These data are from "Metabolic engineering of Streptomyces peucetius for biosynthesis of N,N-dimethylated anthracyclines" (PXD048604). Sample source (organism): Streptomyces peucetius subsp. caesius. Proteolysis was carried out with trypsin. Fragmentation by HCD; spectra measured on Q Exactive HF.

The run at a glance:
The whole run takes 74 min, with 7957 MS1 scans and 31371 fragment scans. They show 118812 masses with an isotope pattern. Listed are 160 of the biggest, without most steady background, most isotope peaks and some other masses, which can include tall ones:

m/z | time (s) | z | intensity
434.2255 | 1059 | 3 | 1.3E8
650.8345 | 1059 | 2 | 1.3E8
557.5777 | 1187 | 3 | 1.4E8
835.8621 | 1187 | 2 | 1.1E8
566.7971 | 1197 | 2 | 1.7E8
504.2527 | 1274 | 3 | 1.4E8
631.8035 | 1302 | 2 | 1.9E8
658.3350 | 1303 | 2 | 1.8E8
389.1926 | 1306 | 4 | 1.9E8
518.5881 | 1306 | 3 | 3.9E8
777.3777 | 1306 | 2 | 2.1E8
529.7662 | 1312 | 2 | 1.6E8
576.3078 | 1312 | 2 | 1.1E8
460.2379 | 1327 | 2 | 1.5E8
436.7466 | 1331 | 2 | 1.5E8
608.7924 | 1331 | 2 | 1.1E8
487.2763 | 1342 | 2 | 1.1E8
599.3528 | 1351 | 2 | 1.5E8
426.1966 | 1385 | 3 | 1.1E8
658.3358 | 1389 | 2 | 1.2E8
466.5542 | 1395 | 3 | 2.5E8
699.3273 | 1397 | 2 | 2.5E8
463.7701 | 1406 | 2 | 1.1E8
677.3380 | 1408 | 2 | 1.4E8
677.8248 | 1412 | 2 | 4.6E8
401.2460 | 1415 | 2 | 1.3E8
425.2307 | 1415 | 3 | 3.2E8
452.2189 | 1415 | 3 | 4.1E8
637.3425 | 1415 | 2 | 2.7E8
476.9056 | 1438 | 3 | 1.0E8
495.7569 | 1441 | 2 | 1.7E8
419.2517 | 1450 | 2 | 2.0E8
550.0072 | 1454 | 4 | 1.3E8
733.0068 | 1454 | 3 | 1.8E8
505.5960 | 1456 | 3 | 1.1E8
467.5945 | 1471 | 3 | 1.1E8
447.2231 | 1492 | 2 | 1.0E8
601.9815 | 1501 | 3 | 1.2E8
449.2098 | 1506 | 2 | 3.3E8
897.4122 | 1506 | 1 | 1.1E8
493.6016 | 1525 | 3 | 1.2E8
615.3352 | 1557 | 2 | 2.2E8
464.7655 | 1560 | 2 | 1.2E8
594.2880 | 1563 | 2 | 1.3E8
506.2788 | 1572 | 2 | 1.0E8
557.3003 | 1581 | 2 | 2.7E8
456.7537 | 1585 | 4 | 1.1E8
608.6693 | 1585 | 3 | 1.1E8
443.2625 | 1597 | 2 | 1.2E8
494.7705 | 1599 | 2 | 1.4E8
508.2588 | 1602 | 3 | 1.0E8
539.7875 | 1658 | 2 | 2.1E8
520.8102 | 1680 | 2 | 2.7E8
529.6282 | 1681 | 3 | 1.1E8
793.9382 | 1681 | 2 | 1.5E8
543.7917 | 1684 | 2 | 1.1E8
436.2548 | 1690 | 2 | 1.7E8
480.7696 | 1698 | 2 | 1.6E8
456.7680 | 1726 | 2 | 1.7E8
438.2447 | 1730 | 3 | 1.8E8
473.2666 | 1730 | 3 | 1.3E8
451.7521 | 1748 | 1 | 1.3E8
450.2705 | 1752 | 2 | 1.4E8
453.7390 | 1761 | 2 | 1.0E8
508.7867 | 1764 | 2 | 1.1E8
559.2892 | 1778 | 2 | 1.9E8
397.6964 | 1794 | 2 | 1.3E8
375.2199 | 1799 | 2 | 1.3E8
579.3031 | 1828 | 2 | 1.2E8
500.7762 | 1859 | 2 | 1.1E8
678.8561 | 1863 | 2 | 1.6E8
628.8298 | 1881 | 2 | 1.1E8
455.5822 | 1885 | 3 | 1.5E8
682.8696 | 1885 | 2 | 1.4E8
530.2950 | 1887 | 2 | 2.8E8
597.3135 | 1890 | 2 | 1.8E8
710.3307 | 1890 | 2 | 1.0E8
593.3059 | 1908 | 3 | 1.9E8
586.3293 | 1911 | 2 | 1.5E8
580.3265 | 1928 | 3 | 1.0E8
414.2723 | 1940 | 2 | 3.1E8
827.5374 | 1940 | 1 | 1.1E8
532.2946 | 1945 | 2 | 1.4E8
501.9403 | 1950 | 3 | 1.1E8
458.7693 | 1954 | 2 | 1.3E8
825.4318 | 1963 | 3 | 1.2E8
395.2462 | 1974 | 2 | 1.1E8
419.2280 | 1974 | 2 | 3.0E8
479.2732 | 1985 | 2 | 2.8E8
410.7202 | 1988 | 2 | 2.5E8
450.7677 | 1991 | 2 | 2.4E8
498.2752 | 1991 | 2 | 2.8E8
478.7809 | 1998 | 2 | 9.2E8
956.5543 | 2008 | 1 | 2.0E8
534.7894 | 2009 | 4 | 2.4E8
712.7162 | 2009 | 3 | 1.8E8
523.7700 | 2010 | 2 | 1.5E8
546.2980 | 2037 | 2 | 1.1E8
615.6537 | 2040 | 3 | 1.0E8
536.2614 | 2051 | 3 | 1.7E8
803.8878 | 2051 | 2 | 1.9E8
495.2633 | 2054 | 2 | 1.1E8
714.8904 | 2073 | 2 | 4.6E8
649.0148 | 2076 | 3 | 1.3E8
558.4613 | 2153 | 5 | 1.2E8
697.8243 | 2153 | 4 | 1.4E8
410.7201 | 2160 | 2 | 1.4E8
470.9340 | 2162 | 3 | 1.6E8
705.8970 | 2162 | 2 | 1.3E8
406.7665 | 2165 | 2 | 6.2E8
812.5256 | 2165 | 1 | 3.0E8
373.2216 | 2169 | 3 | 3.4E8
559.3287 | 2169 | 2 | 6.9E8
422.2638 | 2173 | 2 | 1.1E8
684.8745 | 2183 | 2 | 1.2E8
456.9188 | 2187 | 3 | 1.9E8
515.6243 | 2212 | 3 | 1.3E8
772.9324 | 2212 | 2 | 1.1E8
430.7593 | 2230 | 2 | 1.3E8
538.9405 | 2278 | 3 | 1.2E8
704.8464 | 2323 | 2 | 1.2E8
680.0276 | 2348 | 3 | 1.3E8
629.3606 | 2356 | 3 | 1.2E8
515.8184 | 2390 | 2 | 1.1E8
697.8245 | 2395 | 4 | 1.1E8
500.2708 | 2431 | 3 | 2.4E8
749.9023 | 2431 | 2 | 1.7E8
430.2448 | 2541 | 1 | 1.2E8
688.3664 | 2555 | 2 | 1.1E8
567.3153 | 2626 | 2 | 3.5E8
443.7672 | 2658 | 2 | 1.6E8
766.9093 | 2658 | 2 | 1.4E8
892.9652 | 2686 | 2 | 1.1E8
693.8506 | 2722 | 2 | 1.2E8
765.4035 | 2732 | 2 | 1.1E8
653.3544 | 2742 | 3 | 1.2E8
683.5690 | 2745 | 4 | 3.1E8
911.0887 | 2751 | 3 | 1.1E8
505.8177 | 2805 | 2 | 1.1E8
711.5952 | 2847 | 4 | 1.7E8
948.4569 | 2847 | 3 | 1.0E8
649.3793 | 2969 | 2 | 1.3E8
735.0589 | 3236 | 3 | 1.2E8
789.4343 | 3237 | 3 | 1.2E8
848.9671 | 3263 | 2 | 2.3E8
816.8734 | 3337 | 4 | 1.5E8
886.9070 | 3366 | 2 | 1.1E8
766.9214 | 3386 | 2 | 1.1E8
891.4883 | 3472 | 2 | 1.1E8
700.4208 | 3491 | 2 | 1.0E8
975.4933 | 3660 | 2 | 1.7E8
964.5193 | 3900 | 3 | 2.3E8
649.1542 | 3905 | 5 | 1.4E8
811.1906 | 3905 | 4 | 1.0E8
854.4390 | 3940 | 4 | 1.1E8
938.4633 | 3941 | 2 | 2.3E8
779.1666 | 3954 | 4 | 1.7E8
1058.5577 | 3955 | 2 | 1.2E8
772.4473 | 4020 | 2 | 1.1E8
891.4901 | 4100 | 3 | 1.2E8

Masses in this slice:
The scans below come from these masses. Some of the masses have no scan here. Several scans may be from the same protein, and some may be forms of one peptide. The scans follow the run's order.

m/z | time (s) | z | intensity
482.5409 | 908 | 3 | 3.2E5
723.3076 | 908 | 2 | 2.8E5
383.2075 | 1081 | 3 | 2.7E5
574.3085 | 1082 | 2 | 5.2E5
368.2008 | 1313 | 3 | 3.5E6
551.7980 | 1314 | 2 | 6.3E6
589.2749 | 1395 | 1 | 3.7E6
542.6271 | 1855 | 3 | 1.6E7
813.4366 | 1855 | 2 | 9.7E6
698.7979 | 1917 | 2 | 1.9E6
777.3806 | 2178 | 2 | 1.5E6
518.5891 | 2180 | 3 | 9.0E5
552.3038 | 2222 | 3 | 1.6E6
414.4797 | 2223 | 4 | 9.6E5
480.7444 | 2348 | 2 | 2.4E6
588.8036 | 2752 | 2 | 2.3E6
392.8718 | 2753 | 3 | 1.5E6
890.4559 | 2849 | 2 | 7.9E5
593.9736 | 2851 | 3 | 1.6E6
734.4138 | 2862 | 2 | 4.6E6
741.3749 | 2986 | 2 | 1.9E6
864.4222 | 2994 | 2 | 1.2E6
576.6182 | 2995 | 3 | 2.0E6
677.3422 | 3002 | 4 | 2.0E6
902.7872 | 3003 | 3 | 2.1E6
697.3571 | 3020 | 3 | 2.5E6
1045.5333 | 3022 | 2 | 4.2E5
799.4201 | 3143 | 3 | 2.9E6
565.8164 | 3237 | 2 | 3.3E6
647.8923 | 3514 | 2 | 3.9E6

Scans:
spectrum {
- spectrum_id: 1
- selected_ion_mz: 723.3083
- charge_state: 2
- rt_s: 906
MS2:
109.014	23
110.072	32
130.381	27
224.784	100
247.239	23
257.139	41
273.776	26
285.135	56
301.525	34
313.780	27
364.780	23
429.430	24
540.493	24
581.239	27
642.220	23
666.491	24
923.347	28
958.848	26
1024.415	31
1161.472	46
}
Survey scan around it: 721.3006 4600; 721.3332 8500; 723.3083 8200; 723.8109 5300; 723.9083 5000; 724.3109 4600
Proposed peptides: {"HFHEDDGSTTSGR": "uncertain"}
From: Aspartyl/glutamyl-tRNA(Asn/Gln) amidotransferase subunit B (gatB, A0ABY6ICH0), if the peptide is right
Annotation:
y10+ 1024.415
y11+ 1161.472
y11++ 581.239
b2+ 285.135
a2+ 257.139
imm(H) 110.072

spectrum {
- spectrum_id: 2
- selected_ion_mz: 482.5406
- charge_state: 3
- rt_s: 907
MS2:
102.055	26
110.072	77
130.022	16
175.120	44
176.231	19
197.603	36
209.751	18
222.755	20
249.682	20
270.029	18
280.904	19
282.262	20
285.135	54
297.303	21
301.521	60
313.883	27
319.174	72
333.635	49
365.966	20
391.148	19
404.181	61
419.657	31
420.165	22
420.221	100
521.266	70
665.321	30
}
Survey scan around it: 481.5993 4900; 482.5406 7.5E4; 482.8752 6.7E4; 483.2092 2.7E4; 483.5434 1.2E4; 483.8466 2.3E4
Proposed peptides: {"HFHEDDGSTTSGR": "secure"}
From: Aspartyl/glutamyl-tRNA(Asn/Gln) amidotransferase subunit B (gatB, A0ABY6ICH0)
Annotation:
y1+ 175.120
y3+ 319.174
y4+ 420.221
y5+ 521.266
y7+ 665.321
b2+ 285.135
b5++ 333.635
b6++ 391.148
b7++ 419.657
b3-H2O+ 404.181
imm(E) 102.055
imm(H) 110.072

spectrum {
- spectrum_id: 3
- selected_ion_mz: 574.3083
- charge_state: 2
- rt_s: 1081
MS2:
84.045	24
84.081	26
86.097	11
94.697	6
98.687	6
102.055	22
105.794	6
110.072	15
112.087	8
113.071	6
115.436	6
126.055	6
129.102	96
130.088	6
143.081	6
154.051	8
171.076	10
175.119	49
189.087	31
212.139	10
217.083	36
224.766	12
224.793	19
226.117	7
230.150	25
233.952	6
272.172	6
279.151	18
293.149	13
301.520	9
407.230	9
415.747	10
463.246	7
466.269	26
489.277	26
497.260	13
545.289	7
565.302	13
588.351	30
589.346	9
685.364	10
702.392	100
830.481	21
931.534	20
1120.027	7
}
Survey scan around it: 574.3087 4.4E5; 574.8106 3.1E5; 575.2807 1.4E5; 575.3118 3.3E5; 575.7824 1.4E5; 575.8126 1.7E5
Proposed peptides: {"SETKNVNSLR": "secure"}
From: Aspartyl/glutamyl-tRNA(Asn/Gln) amidotransferase subunit B (gatB, A0ABY6ICH0)
Annotation:
y1+ 175.119
y4+ 489.277
y5+ 588.351
y6+ 702.392
y7+ 830.481
y7++ 415.747
y8+ 931.534
y8++ 466.269
b2+ 217.083
y6-NH3+ 685.364
y7-NH3++ 407.230
a2+ 189.087
parent-H2O++ 565.302
int TK-H2O 212.139
int TK 230.150
imm(E-H2O) 84.045
imm(K-NH3) 84.081
imm(L/I) 86.097
imm(E) 102.055
imm(R-NH3) 112.087

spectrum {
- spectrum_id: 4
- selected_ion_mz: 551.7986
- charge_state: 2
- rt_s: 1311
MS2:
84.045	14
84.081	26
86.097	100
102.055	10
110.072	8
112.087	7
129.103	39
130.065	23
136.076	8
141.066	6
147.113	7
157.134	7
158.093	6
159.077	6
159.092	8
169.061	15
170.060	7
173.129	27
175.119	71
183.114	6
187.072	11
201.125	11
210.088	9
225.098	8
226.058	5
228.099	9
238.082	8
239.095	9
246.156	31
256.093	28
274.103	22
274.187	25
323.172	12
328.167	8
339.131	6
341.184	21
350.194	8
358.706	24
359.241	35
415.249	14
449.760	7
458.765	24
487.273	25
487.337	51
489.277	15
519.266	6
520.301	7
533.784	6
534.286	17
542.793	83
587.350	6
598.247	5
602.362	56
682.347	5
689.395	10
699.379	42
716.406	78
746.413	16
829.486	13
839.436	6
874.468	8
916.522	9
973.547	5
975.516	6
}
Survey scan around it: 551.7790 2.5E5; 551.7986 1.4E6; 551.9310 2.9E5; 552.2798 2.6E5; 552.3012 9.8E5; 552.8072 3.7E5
Proposed peptides: {"EGSLNDKLAR": "secure"}
From: Aspartyl/glutamyl-tRNA(Asn/Gln) amidotransferase subunit B (gatB, A0ABY6ICH0)
Annotation:
y1+ 175.119
y2+ 246.156
y3+ 359.241
y4+ 487.337
y5+ 602.362
y6+ 716.406
y6++ 358.706
y7+ 829.486
y7++ 415.249
y8+ 916.522
y8++ 458.765
y9+ 973.547
y9++ 487.273
b2+ 187.072
b3+ 274.103
y1-NH3+ 158.093
y6-NH3+ 699.379
y6-NH3++ 350.194
y8-H2O++ 449.760
b2-H2O+ 169.061
b3-H2O+ 256.093
b6-H2O+ 598.247
b8-H2O+ 839.436
a1+ 102.055
a2+ 159.077
parent-H2O++ 542.793
int SL-CO 173.129
int SL-H2O 183.114
int SL 201.125
imm(E-H2O) 84.045
imm(K-NH3) 84.081
imm(L/I) 86.097
imm(R-NH3) 112.087

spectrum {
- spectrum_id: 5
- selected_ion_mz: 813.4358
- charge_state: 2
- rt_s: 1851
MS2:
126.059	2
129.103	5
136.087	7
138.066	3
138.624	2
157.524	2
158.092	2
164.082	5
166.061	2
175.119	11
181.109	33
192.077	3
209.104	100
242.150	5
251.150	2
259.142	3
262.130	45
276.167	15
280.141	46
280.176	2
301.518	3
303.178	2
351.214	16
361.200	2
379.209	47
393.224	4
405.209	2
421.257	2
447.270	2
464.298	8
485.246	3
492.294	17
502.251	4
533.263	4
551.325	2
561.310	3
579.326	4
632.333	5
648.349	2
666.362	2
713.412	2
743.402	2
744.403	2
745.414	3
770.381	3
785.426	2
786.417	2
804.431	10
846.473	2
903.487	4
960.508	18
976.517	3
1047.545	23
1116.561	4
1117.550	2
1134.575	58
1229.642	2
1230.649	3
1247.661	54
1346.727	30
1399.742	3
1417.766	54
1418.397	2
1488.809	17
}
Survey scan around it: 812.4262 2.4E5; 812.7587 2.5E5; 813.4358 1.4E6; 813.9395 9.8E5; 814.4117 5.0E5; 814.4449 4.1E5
Proposed peptides: {"HAAVLSSGGTIVQETR": "secure"}
From: Aspartyl/glutamyl-tRNA(Asn/Gln) amidotransferase subunit B (gatB, A0ABY6ICH0)
Annotation:
y1+ 175.119
y2+ 276.167
y3+ 405.209
y4+ 533.263
y5+ 632.333
y6+ 745.414
y7+ 846.473
y8+ 903.487
y9+ 960.508
y10+ 1047.545
y11+ 1134.575
y12+ 1247.661
y13+ 1346.727
y14+ 1417.766
y15+ 1488.809
b2+ 209.104
b3+ 280.141
b4+ 379.209
b5+ 492.294
b6+ 579.326
b7+ 666.362
y1-NH3+ 158.092
y2-NH3+ 259.142
y11-H2O+ 1116.561
y11-NH3+ 1117.550
y12-H2O+ 1229.642
b3-H2O+ 262.130
b4-H2O+ 361.200
b6-H2O+ 561.310
b7-H2O+ 648.349
b11-H2O+ 976.517
a2+ 181.109
a4+ 351.214
a5+ 464.298
parent-H2O++ 804.431
int AAV 242.150
y12-H2O+ 13C 1230.649

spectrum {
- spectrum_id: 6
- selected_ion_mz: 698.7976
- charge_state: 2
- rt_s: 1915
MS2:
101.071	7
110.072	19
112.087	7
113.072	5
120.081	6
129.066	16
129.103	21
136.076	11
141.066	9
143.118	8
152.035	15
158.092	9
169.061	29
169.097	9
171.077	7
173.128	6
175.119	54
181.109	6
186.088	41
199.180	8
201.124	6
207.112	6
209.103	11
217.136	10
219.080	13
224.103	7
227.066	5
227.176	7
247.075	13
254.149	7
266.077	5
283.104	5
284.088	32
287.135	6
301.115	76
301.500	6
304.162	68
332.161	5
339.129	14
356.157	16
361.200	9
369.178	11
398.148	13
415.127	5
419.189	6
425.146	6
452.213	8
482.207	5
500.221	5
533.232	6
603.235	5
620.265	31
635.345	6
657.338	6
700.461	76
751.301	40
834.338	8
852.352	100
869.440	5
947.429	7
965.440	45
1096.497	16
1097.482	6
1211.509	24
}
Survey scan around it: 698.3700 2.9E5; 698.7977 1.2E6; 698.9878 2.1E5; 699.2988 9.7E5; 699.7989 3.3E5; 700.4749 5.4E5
Proposed peptides: {"GQDMLTMSNDER": "secure"}
Annotation:
y1+ 175.119
y2+ 304.162
y3+ 419.189
y4+ 533.232
y5+ 620.265
y6+ 751.301
y7+ 852.352
y8+ 965.440
y10+ 1211.509
b2+ 186.088
b3+ 301.115
y2-NH3+ 287.135
y5-NH3+ 603.235
y7-H2O+ 834.338
y8-H2O+ 947.429
b2-NH3+ 169.061
b3-H2O+ 283.104
b3-NH3+ 284.088
b4-NH3+ 415.127
a2+ 158.092
int MS 219.080
int DM 247.075
imm(Q) 101.071
imm(R-NH3) 112.087

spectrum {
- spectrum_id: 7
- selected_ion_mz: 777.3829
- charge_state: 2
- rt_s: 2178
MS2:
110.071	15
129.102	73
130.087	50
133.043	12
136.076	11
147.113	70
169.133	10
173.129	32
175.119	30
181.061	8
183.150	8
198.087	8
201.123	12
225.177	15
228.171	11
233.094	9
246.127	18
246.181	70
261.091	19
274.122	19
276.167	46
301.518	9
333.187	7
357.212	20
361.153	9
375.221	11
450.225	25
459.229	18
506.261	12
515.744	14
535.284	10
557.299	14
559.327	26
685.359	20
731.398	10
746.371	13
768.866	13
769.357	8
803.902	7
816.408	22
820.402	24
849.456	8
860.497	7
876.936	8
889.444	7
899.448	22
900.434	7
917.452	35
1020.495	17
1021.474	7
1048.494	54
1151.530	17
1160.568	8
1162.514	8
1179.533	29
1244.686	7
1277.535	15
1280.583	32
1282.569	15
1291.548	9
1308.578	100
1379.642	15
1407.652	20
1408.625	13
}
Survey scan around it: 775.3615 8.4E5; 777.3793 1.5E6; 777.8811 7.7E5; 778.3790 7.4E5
Proposed peptides: {"RLTGEQMTMMEVK": "secure"}
From: AIM24 family protein (OGH68_25230, A0ABY6IL95)
Annotation:
y1+ 147.113
y2+ 246.181
y3+ 375.221
y4+ 506.261
b5+ 557.299
b6+ 685.359
b7+ 816.408
b8+ 917.452
b8++ 459.229
b9+ 1048.494
b10+ 1179.533
b11+ 1308.578
b12+ 1407.652
y1-H2O+ 129.102
y1-NH3+ 130.087
y2-H2O+ 228.171
y3-H2O+ 357.212
y12-H2O+ 1379.642
b8-H2O+ 899.448
b8-NH3+ 900.434
b8-H2O++ 450.225
b9-H2O++ 515.744
b10-NH3+ 1162.514
b11-NH3+ 1291.548
a9+ 1020.495
a10+ 1151.530
a11+ 1280.583
parent-NH3++ 768.866
int MT 233.094
int ME 261.091
int QMT 361.153

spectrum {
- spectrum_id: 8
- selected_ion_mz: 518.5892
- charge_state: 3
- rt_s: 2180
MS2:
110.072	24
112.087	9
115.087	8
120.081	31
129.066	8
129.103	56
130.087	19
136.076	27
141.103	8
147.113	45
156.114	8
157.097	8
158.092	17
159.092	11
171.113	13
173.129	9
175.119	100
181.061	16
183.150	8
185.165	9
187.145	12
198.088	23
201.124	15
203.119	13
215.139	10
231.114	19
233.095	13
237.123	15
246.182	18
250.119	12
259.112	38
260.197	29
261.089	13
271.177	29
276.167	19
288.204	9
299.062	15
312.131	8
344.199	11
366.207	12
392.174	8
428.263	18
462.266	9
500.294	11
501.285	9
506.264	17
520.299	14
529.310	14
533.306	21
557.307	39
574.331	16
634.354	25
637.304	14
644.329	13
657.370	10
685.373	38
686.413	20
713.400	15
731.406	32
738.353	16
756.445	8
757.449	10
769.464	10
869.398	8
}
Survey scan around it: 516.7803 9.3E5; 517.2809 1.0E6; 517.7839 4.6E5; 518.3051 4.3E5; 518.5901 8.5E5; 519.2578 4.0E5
Same neutral mass as scan 7, at another charge and at about the same time. The peaks in common include scan 7's b5+, b6+, y1+, y2+ and y4+.
Proposed peptides: {"RLTGEQMTMMEVK": "secure"}
From: AIM24 family protein (OGH68_25230, A0ABY6IL95)
Annotation:
y1+ 147.113
y2+ 246.182
y4+ 506.264
y5+ 637.304
y6+ 738.353
y7+ 869.398
b4+ 428.263
b5+ 557.307
b6+ 685.373
y1-H2O+ 129.103
y1-NH3+ 130.087
a5+ 529.310
a6+ 657.370
imm(R-NH3) 112.087

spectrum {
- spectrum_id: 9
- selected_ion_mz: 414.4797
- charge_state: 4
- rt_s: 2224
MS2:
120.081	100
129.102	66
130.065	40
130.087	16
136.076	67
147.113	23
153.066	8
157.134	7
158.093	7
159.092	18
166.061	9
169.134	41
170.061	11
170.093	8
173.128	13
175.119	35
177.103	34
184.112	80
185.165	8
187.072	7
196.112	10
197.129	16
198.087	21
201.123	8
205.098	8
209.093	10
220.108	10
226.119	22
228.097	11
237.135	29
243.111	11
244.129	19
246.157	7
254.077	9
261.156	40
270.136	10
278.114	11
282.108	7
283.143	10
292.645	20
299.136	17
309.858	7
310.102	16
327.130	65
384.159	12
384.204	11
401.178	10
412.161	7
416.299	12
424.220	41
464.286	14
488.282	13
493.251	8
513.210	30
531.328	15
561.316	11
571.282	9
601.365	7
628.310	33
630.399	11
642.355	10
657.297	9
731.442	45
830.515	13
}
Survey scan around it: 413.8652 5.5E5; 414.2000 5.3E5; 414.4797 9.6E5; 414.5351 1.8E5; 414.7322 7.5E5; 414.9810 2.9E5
Proposed peptides: {"VHFSADAPVTVDKLR": "secure"}
Annotation:
y1+ 175.119
y3+ 416.299
y4+ 531.328
y5+ 630.399
y6+ 731.442
y7+ 830.515
y8++ 464.286
y8+++ 309.858
b2+ 237.135
b3+ 384.204
b6+ 657.297
y1-NH3+ 158.093
imm(F) 120.081

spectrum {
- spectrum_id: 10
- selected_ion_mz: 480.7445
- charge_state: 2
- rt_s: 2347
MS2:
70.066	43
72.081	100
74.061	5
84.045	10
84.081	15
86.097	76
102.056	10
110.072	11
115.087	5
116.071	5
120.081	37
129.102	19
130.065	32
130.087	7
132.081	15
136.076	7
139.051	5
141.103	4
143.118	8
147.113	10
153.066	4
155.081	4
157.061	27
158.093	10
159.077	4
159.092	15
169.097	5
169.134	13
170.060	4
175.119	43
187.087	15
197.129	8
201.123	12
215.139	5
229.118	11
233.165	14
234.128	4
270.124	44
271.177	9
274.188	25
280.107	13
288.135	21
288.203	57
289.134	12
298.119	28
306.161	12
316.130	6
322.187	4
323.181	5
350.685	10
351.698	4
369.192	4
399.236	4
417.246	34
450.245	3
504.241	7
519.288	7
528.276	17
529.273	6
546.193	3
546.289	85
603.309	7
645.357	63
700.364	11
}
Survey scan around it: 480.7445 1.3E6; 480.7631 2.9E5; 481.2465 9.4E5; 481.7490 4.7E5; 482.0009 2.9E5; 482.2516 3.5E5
Proposed peptides: {"EWVEELR": "secure"}
From: Aspartyl/glutamyl-tRNA(Asn/Gln) amidotransferase subunit B (gatB, A0ABY6ICH0)
Annotation:
y1+ 175.119
y2+ 288.203
y3+ 417.246
y4+ 546.289
y5+ 645.357
y5++ 323.181
b2+ 316.130
y1-NH3+ 158.093
y2-NH3+ 271.177
y3-H2O+ 399.236
y4-H2O+ 528.276
b2-H2O+ 298.119
a1+ 102.056
a2+ 288.135
int VE-CO 201.123
int VE 229.118
imm(V) 72.081
imm(E-H2O) 84.045
imm(L/I) 86.097
imm(W) 159.092

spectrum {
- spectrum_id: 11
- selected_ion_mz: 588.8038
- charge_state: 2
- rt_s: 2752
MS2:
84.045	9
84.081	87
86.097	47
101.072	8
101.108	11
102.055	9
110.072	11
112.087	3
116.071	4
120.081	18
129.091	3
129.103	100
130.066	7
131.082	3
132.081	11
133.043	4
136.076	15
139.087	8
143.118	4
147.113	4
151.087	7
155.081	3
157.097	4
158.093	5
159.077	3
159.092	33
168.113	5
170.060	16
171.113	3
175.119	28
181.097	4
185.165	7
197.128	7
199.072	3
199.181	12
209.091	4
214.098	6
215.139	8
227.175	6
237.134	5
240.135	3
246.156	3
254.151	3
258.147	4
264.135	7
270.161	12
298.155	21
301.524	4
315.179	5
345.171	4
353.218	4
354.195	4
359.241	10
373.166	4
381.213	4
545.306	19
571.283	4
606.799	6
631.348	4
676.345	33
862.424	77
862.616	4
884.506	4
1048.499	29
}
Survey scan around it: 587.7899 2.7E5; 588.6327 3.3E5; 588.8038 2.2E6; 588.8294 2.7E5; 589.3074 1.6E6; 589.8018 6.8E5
Proposed peptides: {"KWWMGELAR": "secure"}
From: Aspartyl/glutamyl-tRNA(Asn/Gln) amidotransferase subunit B (gatB, A0ABY6ICH0)
Annotation:
y1+ 175.119
y2+ 246.156
y3+ 359.241
y5+ 545.306
y6+ 676.345
y7+ 862.424
y8+ 1048.499
b2+ 315.179
b5++ 345.171
y1-NH3+ 158.093
b2-NH3+ 298.155
a1+ 101.108
int WW 373.166
imm(E-H2O) 84.045
imm(K-NH3) 84.081
imm(L/I) 86.097
imm(E) 102.055
imm(R-NH3) 112.087
imm(W) 159.092

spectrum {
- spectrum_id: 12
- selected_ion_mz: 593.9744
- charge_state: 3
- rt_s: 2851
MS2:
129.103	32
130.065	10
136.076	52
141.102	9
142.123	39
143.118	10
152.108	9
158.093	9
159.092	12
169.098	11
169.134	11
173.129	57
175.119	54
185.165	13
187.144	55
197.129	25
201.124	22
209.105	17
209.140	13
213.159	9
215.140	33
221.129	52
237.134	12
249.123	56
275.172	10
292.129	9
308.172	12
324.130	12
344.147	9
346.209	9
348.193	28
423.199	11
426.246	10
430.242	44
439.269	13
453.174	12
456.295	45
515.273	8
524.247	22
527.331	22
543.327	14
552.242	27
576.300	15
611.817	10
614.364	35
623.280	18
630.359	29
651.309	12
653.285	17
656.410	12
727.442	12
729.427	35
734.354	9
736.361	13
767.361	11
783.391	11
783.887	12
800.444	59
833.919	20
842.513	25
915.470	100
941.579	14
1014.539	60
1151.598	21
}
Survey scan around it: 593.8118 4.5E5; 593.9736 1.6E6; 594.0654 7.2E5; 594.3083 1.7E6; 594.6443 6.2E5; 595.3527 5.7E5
Proposed peptides: {"ITVEDAHVDWSAPALR": "secure"}
Annotation:
y1+ 175.119
y4+ 456.295
y5+ 527.331
y6+ 614.364
y7+ 800.444
y8+ 915.470
y9+ 1014.539
y10+ 1151.598
y10++ 576.300
y11++ 611.817
y14++ 783.391
y15++ 833.919
b2+ 215.140
y1-NH3+ 158.093
y4-NH3+ 439.269
b2-H2O+ 197.129
a2+ 187.144
int AP-CO 141.102
int AP 169.098
int TV-CO 173.129
int TV 201.124
int AH 209.105
int HV-CO 209.140
int HV 237.134
int AHV 308.172
int DAH 324.130
int VED 344.147
int DAHV 423.199
int EDAH 453.174
imm(W) 159.092
y14++ 13C 783.887

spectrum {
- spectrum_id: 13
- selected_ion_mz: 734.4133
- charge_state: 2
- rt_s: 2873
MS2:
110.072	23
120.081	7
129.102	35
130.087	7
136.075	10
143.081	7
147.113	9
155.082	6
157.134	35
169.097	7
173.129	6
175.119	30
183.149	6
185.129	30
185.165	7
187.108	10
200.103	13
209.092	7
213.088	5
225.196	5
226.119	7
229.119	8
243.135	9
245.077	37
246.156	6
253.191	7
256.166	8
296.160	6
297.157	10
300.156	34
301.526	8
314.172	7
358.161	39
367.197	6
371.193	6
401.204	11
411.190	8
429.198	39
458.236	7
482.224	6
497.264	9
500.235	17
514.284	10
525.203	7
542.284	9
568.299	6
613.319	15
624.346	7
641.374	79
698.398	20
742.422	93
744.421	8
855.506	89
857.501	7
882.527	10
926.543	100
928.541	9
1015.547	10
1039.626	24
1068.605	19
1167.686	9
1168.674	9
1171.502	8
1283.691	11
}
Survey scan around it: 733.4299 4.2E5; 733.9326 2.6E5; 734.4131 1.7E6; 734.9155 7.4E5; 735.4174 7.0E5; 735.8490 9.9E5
Proposed peptides: {"ALDELAITPAQVAR": "secure"}
From: Aspartyl/glutamyl-tRNA(Asn/Gln) amidotransferase subunit B (gatB, A0ABY6ICH0)
Annotation:
y1+ 175.119
y2+ 246.156
y6+ 641.374
y7+ 742.422
y8+ 855.506
y9+ 926.543
y10+ 1039.626
y11+ 1168.674
y12+ 1283.691
b2+ 185.129
b3+ 300.156
b4+ 429.198
b5+ 542.284
b6+ 613.319
y6-NH3+ 624.346
b4-H2O+ 411.190
a2+ 157.134
a4+ 401.204
a5+ 514.284
int PA 169.097
int AQ 200.103
int LD 229.119
int EL 243.135
int DE 245.077
int ELA-H2O 296.160
int PAQ 297.157
int ELA 314.172
int LDE 358.161

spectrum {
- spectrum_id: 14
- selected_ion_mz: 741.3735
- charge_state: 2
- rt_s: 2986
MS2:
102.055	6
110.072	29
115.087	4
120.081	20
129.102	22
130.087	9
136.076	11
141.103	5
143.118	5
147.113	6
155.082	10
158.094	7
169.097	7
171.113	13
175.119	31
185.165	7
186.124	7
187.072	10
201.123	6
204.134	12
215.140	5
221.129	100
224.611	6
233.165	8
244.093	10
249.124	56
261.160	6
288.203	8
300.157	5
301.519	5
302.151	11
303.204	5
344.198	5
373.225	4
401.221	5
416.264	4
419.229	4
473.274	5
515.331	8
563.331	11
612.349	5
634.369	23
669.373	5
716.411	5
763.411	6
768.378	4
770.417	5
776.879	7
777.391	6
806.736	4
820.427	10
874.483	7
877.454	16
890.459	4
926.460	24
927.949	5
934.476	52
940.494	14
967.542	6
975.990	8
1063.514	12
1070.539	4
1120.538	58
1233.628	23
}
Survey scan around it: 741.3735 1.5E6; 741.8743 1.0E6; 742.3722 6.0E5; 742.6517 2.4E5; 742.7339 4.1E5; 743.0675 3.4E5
Proposed peptides: {"TFLGEGGGEAFQIR": "secure"}
From: AIM24 family protein (OGH68_25230, A0ABY6IL95)
Annotation:
y1+ 175.119
y2+ 288.203
y3+ 416.264
y4+ 563.331
y5+ 634.369
y6+ 763.411
y7+ 820.427
y8+ 877.454
y9+ 934.476
y10+ 1063.514
y11+ 1120.538
y12+ 1233.628
b2+ 249.124
b4+ 419.229
y1-NH3+ 158.094
b3-H2O+ 344.198
b4-H2O+ 401.221
a2+ 221.129
int LG-CO 143.118
int LG 171.113
int GE 187.072
int FL-CO 233.165
int GEG 244.093
int FL 261.160
int LGE 300.157
imm(E) 102.055
imm(F) 120.081

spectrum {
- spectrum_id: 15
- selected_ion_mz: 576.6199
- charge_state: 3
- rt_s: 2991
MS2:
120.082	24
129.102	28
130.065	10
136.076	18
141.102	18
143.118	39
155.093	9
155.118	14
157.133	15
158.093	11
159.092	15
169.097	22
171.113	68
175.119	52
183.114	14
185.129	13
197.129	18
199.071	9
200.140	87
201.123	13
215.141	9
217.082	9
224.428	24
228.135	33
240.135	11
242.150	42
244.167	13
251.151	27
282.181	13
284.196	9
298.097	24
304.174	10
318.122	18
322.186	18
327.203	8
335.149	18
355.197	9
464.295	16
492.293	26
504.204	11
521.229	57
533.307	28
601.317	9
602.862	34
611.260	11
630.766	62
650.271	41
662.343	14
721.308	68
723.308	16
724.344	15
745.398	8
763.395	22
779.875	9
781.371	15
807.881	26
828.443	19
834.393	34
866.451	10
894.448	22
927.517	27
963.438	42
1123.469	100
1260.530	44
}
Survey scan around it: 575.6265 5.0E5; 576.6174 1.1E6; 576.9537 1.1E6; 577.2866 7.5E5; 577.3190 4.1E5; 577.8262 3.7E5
Proposed peptides: {"IGLALHC(+57.02)EIAEWC(+57.02)R": "secure"}
From: Aspartyl/glutamyl-tRNA(Asn/Gln) amidotransferase subunit B (gatB, A0ABY6ICH0)
Annotation:
y1+ 175.119
y2+ 335.149
y3+ 521.229
y4+ 650.271
y5+ 721.308
y6+ 834.393
y7+ 963.438
y8+ 1123.469
y9+ 1260.530
y9++ 630.766
y13++ 807.881
b2+ 171.113
b3+ 284.196
b8+ 894.448
y1-NH3+ 158.093
y2-NH3+ 318.122
y3-NH3+ 504.204
a2+ 143.118
a8+ 866.451
int LA-CO 157.133
int LA 185.129
int GLA 242.150
int LH 251.151
int HC(+57.02) 298.097
int ALH 322.186
imm(W) 159.092

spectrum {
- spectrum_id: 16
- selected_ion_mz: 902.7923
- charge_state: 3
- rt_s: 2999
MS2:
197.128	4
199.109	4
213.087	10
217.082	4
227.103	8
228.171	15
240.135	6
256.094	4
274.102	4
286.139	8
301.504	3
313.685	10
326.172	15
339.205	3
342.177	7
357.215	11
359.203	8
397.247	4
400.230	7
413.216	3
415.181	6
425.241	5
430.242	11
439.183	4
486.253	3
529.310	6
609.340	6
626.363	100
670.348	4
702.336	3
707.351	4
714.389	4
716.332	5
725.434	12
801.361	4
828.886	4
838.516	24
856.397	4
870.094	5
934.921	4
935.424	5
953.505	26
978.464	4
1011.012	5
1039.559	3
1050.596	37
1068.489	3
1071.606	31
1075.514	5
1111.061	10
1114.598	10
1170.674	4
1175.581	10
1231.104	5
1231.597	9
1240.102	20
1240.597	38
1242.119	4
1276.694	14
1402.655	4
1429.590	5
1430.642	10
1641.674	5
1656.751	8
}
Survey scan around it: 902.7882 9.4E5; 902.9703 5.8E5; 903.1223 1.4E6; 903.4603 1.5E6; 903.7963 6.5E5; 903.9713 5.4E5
Proposed peptides: {"VKEEAEDYRYFPEPDLVPVAPSR": "secure"}
From: Aspartyl/glutamyl-tRNA(Asn/Gln) amidotransferase subunit B (gatB, A0ABY6ICH0)
Annotation:
y3+ 359.203
y4+ 430.242
y5+ 529.310
y6+ 626.363
y6++ 313.685
y7+ 725.434
y8+ 838.516
y10+ 1050.596
y12+ 1276.694
y16++ 953.505
y17++ 1011.012
y18++ 1075.514
y19++ 1111.061
y20++ 1175.581
y21++ 1240.102
b2+ 228.171
b3+ 357.215
b4+ 486.253
b7+ 801.361
b11+ 1430.642
b13+ 1656.751
b13++ 828.886
b15++ 934.921
y3-NH3+ 342.177
y4-NH3+ 413.216
y6-NH3+ 609.340
y21-H2O++ 1231.104
y21-NH3++ 1231.597
b3-H2O+ 339.205
int VP 197.128
int PE-CO 199.109
int PD 213.087
int PE 227.103
int PDL 326.172
int PDLV 425.241
int PEPD 439.183
b15++ 13C 935.424
y21++ 13C 1240.597

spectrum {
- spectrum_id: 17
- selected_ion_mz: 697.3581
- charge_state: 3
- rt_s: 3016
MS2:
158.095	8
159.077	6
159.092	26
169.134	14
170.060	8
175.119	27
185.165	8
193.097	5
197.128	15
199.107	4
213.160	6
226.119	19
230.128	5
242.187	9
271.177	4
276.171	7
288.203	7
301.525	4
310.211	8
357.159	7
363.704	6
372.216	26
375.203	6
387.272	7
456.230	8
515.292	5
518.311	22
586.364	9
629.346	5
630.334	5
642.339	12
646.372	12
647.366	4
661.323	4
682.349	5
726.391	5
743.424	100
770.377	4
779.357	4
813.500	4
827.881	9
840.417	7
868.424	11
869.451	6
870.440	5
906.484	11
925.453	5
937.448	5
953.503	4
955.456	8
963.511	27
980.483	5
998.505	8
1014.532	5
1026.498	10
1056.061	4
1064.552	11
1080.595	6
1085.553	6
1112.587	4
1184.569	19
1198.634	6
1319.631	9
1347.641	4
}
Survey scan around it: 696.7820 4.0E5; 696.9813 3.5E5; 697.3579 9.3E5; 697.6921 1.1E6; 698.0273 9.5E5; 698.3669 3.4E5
Proposed peptides: {"WALRDPESATGYPQMVIR": "secure"}
Annotation:
y1+ 175.119
y2+ 288.203
y3+ 387.272
y4+ 518.311
y5+ 646.372
y6+ 743.424
y6++ 372.216
y7+ 906.484
y8+ 963.511
y9+ 1064.552
b5+ 642.339
b7+ 868.424
b8+ 955.456
b9+ 1026.498
b11+ 1184.569
b12+ 1347.641
y1-NH3+ 158.095
y2-NH3+ 271.177
y5-NH3+ 629.346
y6-NH3+ 726.391
y6-NH3++ 363.704
b8-H2O+ 937.448
a2+ 230.128
a9+ 998.505
a12+ 1319.631
int SA 159.077
int VI-CO 185.165
int VI 213.160
int PQ 226.119
int PQM 357.159
int PQMV 456.230
imm(W) 159.092

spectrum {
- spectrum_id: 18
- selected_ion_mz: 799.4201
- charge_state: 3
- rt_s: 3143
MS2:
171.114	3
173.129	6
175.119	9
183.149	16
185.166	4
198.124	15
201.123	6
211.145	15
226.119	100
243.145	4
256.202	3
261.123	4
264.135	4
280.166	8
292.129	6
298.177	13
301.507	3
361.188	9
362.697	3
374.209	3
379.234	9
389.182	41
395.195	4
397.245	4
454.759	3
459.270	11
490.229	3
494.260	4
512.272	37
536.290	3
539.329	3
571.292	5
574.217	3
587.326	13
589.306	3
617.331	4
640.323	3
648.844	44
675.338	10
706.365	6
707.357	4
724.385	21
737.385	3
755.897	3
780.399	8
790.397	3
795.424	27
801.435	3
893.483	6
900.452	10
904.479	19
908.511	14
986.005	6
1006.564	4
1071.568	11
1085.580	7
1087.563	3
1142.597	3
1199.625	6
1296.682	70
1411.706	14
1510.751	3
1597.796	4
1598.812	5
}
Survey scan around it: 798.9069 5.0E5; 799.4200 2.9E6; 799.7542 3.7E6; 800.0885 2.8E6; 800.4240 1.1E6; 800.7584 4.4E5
Proposed peptides: {"VTPQYPLSVDPGAYIAHQGNLR": "secure"}
From: AIM24 family protein (OGH68_25230, A0ABY6IL95)
Annotation:
y1+ 175.119
y4+ 459.270
y5+ 587.326
y6+ 724.385
y6++ 362.697
y7+ 795.424
y8+ 908.511
y8++ 454.759
y9+ 1071.568
y9++ 536.290
y10+ 1142.597
y11+ 1199.625
y12+ 1296.682
y12++ 648.844
y13+ 1411.706
y13++ 706.365
y14++ 755.897
y15+ 1597.796
y17++ 904.479
y18++ 986.005
b2+ 201.123
b3+ 298.177
b5+ 589.306
y6-NH3+ 707.357
y12-NH3++ 640.323
y15-H2O++ 790.397
b3-H2O+ 280.166
b5-H2O+ 571.292
a2+ 173.129
int PL-CO 183.149
int PQ-CO 198.124
int PL 211.145
int PQ 226.119
int YP 261.123
int QY-CO 264.135
int QY 292.129
int YPL 374.209
int PQY 389.182
int PLSV 397.245
int TPQY 490.229
int PLSVD 512.272
y15+ 13C 1598.812

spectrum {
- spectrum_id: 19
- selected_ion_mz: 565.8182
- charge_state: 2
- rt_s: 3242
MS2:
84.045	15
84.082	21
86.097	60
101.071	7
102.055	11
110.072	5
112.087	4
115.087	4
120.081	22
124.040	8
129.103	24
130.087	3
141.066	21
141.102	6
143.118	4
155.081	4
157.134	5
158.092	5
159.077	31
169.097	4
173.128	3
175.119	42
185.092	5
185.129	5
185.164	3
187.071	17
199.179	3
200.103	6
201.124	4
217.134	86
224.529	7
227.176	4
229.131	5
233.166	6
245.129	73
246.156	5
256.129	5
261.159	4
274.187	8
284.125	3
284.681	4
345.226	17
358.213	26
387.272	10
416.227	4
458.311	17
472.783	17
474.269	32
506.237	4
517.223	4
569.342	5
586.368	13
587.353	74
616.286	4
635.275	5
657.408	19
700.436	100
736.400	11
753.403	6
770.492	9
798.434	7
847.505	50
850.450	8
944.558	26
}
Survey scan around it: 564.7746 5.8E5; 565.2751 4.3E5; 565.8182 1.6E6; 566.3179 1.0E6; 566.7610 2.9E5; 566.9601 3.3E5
Proposed peptides: {"GEPFLLEVAR": "secure"}
Annotation:
y1+ 175.119
y2+ 246.156
y3+ 345.226
y4+ 474.269
y5+ 587.353
y6+ 700.436
y7+ 847.505
y8+ 944.558
y8++ 472.783
b2+ 187.071
b3+ 284.125
y1-NH3+ 158.092
y2-NH3+ 229.131
y5-H2O+ 569.342
a2+ 159.077
a3+ 256.129
int LL-CO 199.179
int PF-CO 217.134
int LL 227.176
int FL-CO 233.166
int PF 245.129
int FL 261.159
int PFL 358.213
imm(E-H2O) 84.045
imm(L/I) 86.097
imm(E) 102.055
imm(R-NH3) 112.087
imm(F) 120.081

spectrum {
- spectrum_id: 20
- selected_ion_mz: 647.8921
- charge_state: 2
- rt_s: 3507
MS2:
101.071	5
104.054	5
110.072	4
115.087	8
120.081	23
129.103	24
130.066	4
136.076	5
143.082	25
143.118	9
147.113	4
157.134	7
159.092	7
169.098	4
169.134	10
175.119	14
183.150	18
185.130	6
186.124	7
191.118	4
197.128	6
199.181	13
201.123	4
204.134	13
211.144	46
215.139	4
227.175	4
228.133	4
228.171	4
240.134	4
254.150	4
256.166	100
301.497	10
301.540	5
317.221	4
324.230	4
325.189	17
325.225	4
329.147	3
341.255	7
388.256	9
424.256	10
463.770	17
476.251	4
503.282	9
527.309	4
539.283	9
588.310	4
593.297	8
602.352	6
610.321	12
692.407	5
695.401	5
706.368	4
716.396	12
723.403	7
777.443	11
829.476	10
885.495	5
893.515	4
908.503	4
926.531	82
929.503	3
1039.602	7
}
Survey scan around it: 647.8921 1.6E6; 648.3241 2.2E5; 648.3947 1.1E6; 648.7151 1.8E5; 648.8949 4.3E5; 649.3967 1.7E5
Proposed peptides: {"AALLPLNVDALGK": "secure"}
Annotation:
y1+ 147.113
y2+ 204.134
y3+ 317.221
y4+ 388.256
y5+ 503.282
y6+ 602.352
y7+ 716.396
y8+ 829.476
y9+ 926.531
y9++ 463.770
b2+ 143.082
b3+ 256.166
y1-H2O+ 129.103
y2-H2O+ 186.124
a2+ 115.087
a3+ 228.171
int AL-CO 157.134
int LP-CO 183.150
int AL 185.130
int LL-CO 199.181
int LP 211.144
int LL 227.175
int LN 228.133
int LLP 324.230
int PLN 325.189
int NVD 329.147
int PLNV 424.256
int PLNVD 539.283
int PLNVDA 610.321

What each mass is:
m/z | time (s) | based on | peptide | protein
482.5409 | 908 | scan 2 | HFHEDDGSTTSGR | gatB
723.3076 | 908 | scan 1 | HFHEDDGSTTSGR (uncertain) | gatB, if the peptide is right
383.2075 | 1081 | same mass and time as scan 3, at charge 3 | SETKNVNSLR | gatB
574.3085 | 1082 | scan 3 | SETKNVNSLR | gatB
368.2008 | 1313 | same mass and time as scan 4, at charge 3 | EGSLNDKLAR | gatB
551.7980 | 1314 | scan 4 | EGSLNDKLAR | gatB
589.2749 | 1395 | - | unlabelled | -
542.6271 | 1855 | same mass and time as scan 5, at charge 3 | HAAVLSSGGTIVQETR | gatB
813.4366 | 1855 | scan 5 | HAAVLSSGGTIVQETR | gatB
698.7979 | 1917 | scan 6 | GQDMLTMSNDER | -
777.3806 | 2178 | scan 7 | RLTGEQMTMMEVK | AIM24 family protein (A0ABY6IL95)
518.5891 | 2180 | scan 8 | RLTGEQMTMMEVK | AIM24 family protein (A0ABY6IL95)
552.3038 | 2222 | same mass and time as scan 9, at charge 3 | VHFSADAPVTVDKLR | -
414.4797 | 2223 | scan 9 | VHFSADAPVTVDKLR | -
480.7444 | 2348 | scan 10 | EWVEELR | gatB
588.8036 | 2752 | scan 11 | KWWMGELAR | gatB
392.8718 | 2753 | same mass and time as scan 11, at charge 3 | KWWMGELAR | gatB
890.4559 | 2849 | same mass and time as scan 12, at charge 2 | ITVEDAHVDWSAPALR | -
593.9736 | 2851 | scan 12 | ITVEDAHVDWSAPALR | -
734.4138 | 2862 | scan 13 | ALDELAITPAQVAR | gatB
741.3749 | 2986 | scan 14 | TFLGEGGGEAFQIR | AIM24 family protein (A0ABY6IL95)
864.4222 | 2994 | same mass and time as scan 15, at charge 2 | IGLALHC(+57.02)EIAEWC(+57.02)R | gatB
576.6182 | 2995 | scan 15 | IGLALHC(+57.02)EIAEWC(+57.02)R | gatB
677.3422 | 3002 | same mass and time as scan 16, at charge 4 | VKEEAEDYRYFPEPDLVPVAPSR | gatB
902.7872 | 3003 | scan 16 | VKEEAEDYRYFPEPDLVPVAPSR | gatB
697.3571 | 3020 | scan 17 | WALRDPESATGYPQMVIR | -
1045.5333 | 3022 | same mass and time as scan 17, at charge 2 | WALRDPESATGYPQMVIR | -
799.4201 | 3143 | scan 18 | VTPQYPLSVDPGAYIAHQGNLR | AIM24 family protein (A0ABY6IL95)
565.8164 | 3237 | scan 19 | GEPFLLEVAR | -
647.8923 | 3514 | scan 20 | AALLPLNVDALGK | -

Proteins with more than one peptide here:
- Scans 2, 3, 4, 5, 10, 11, 13, 15 and 16: 9 peptides of Aspartyl/glutamyl-tRNA(Asn/Gln) amidotransferase subunit B (gatB, A0ABY6ICH0). These scans cover residues 75-88, 236-245, 258-316, 368-376, 384-397 and 404-413 of its 503 residues. Scan 1 may belong here too.
- Scans 7, 8, 14 and 18: 3 peptides of AIM24 family protein (OGH68_25230, A0ABY6IL95). These scans cover residues 52-64, 144-165 and 176-189 of its 210 residues.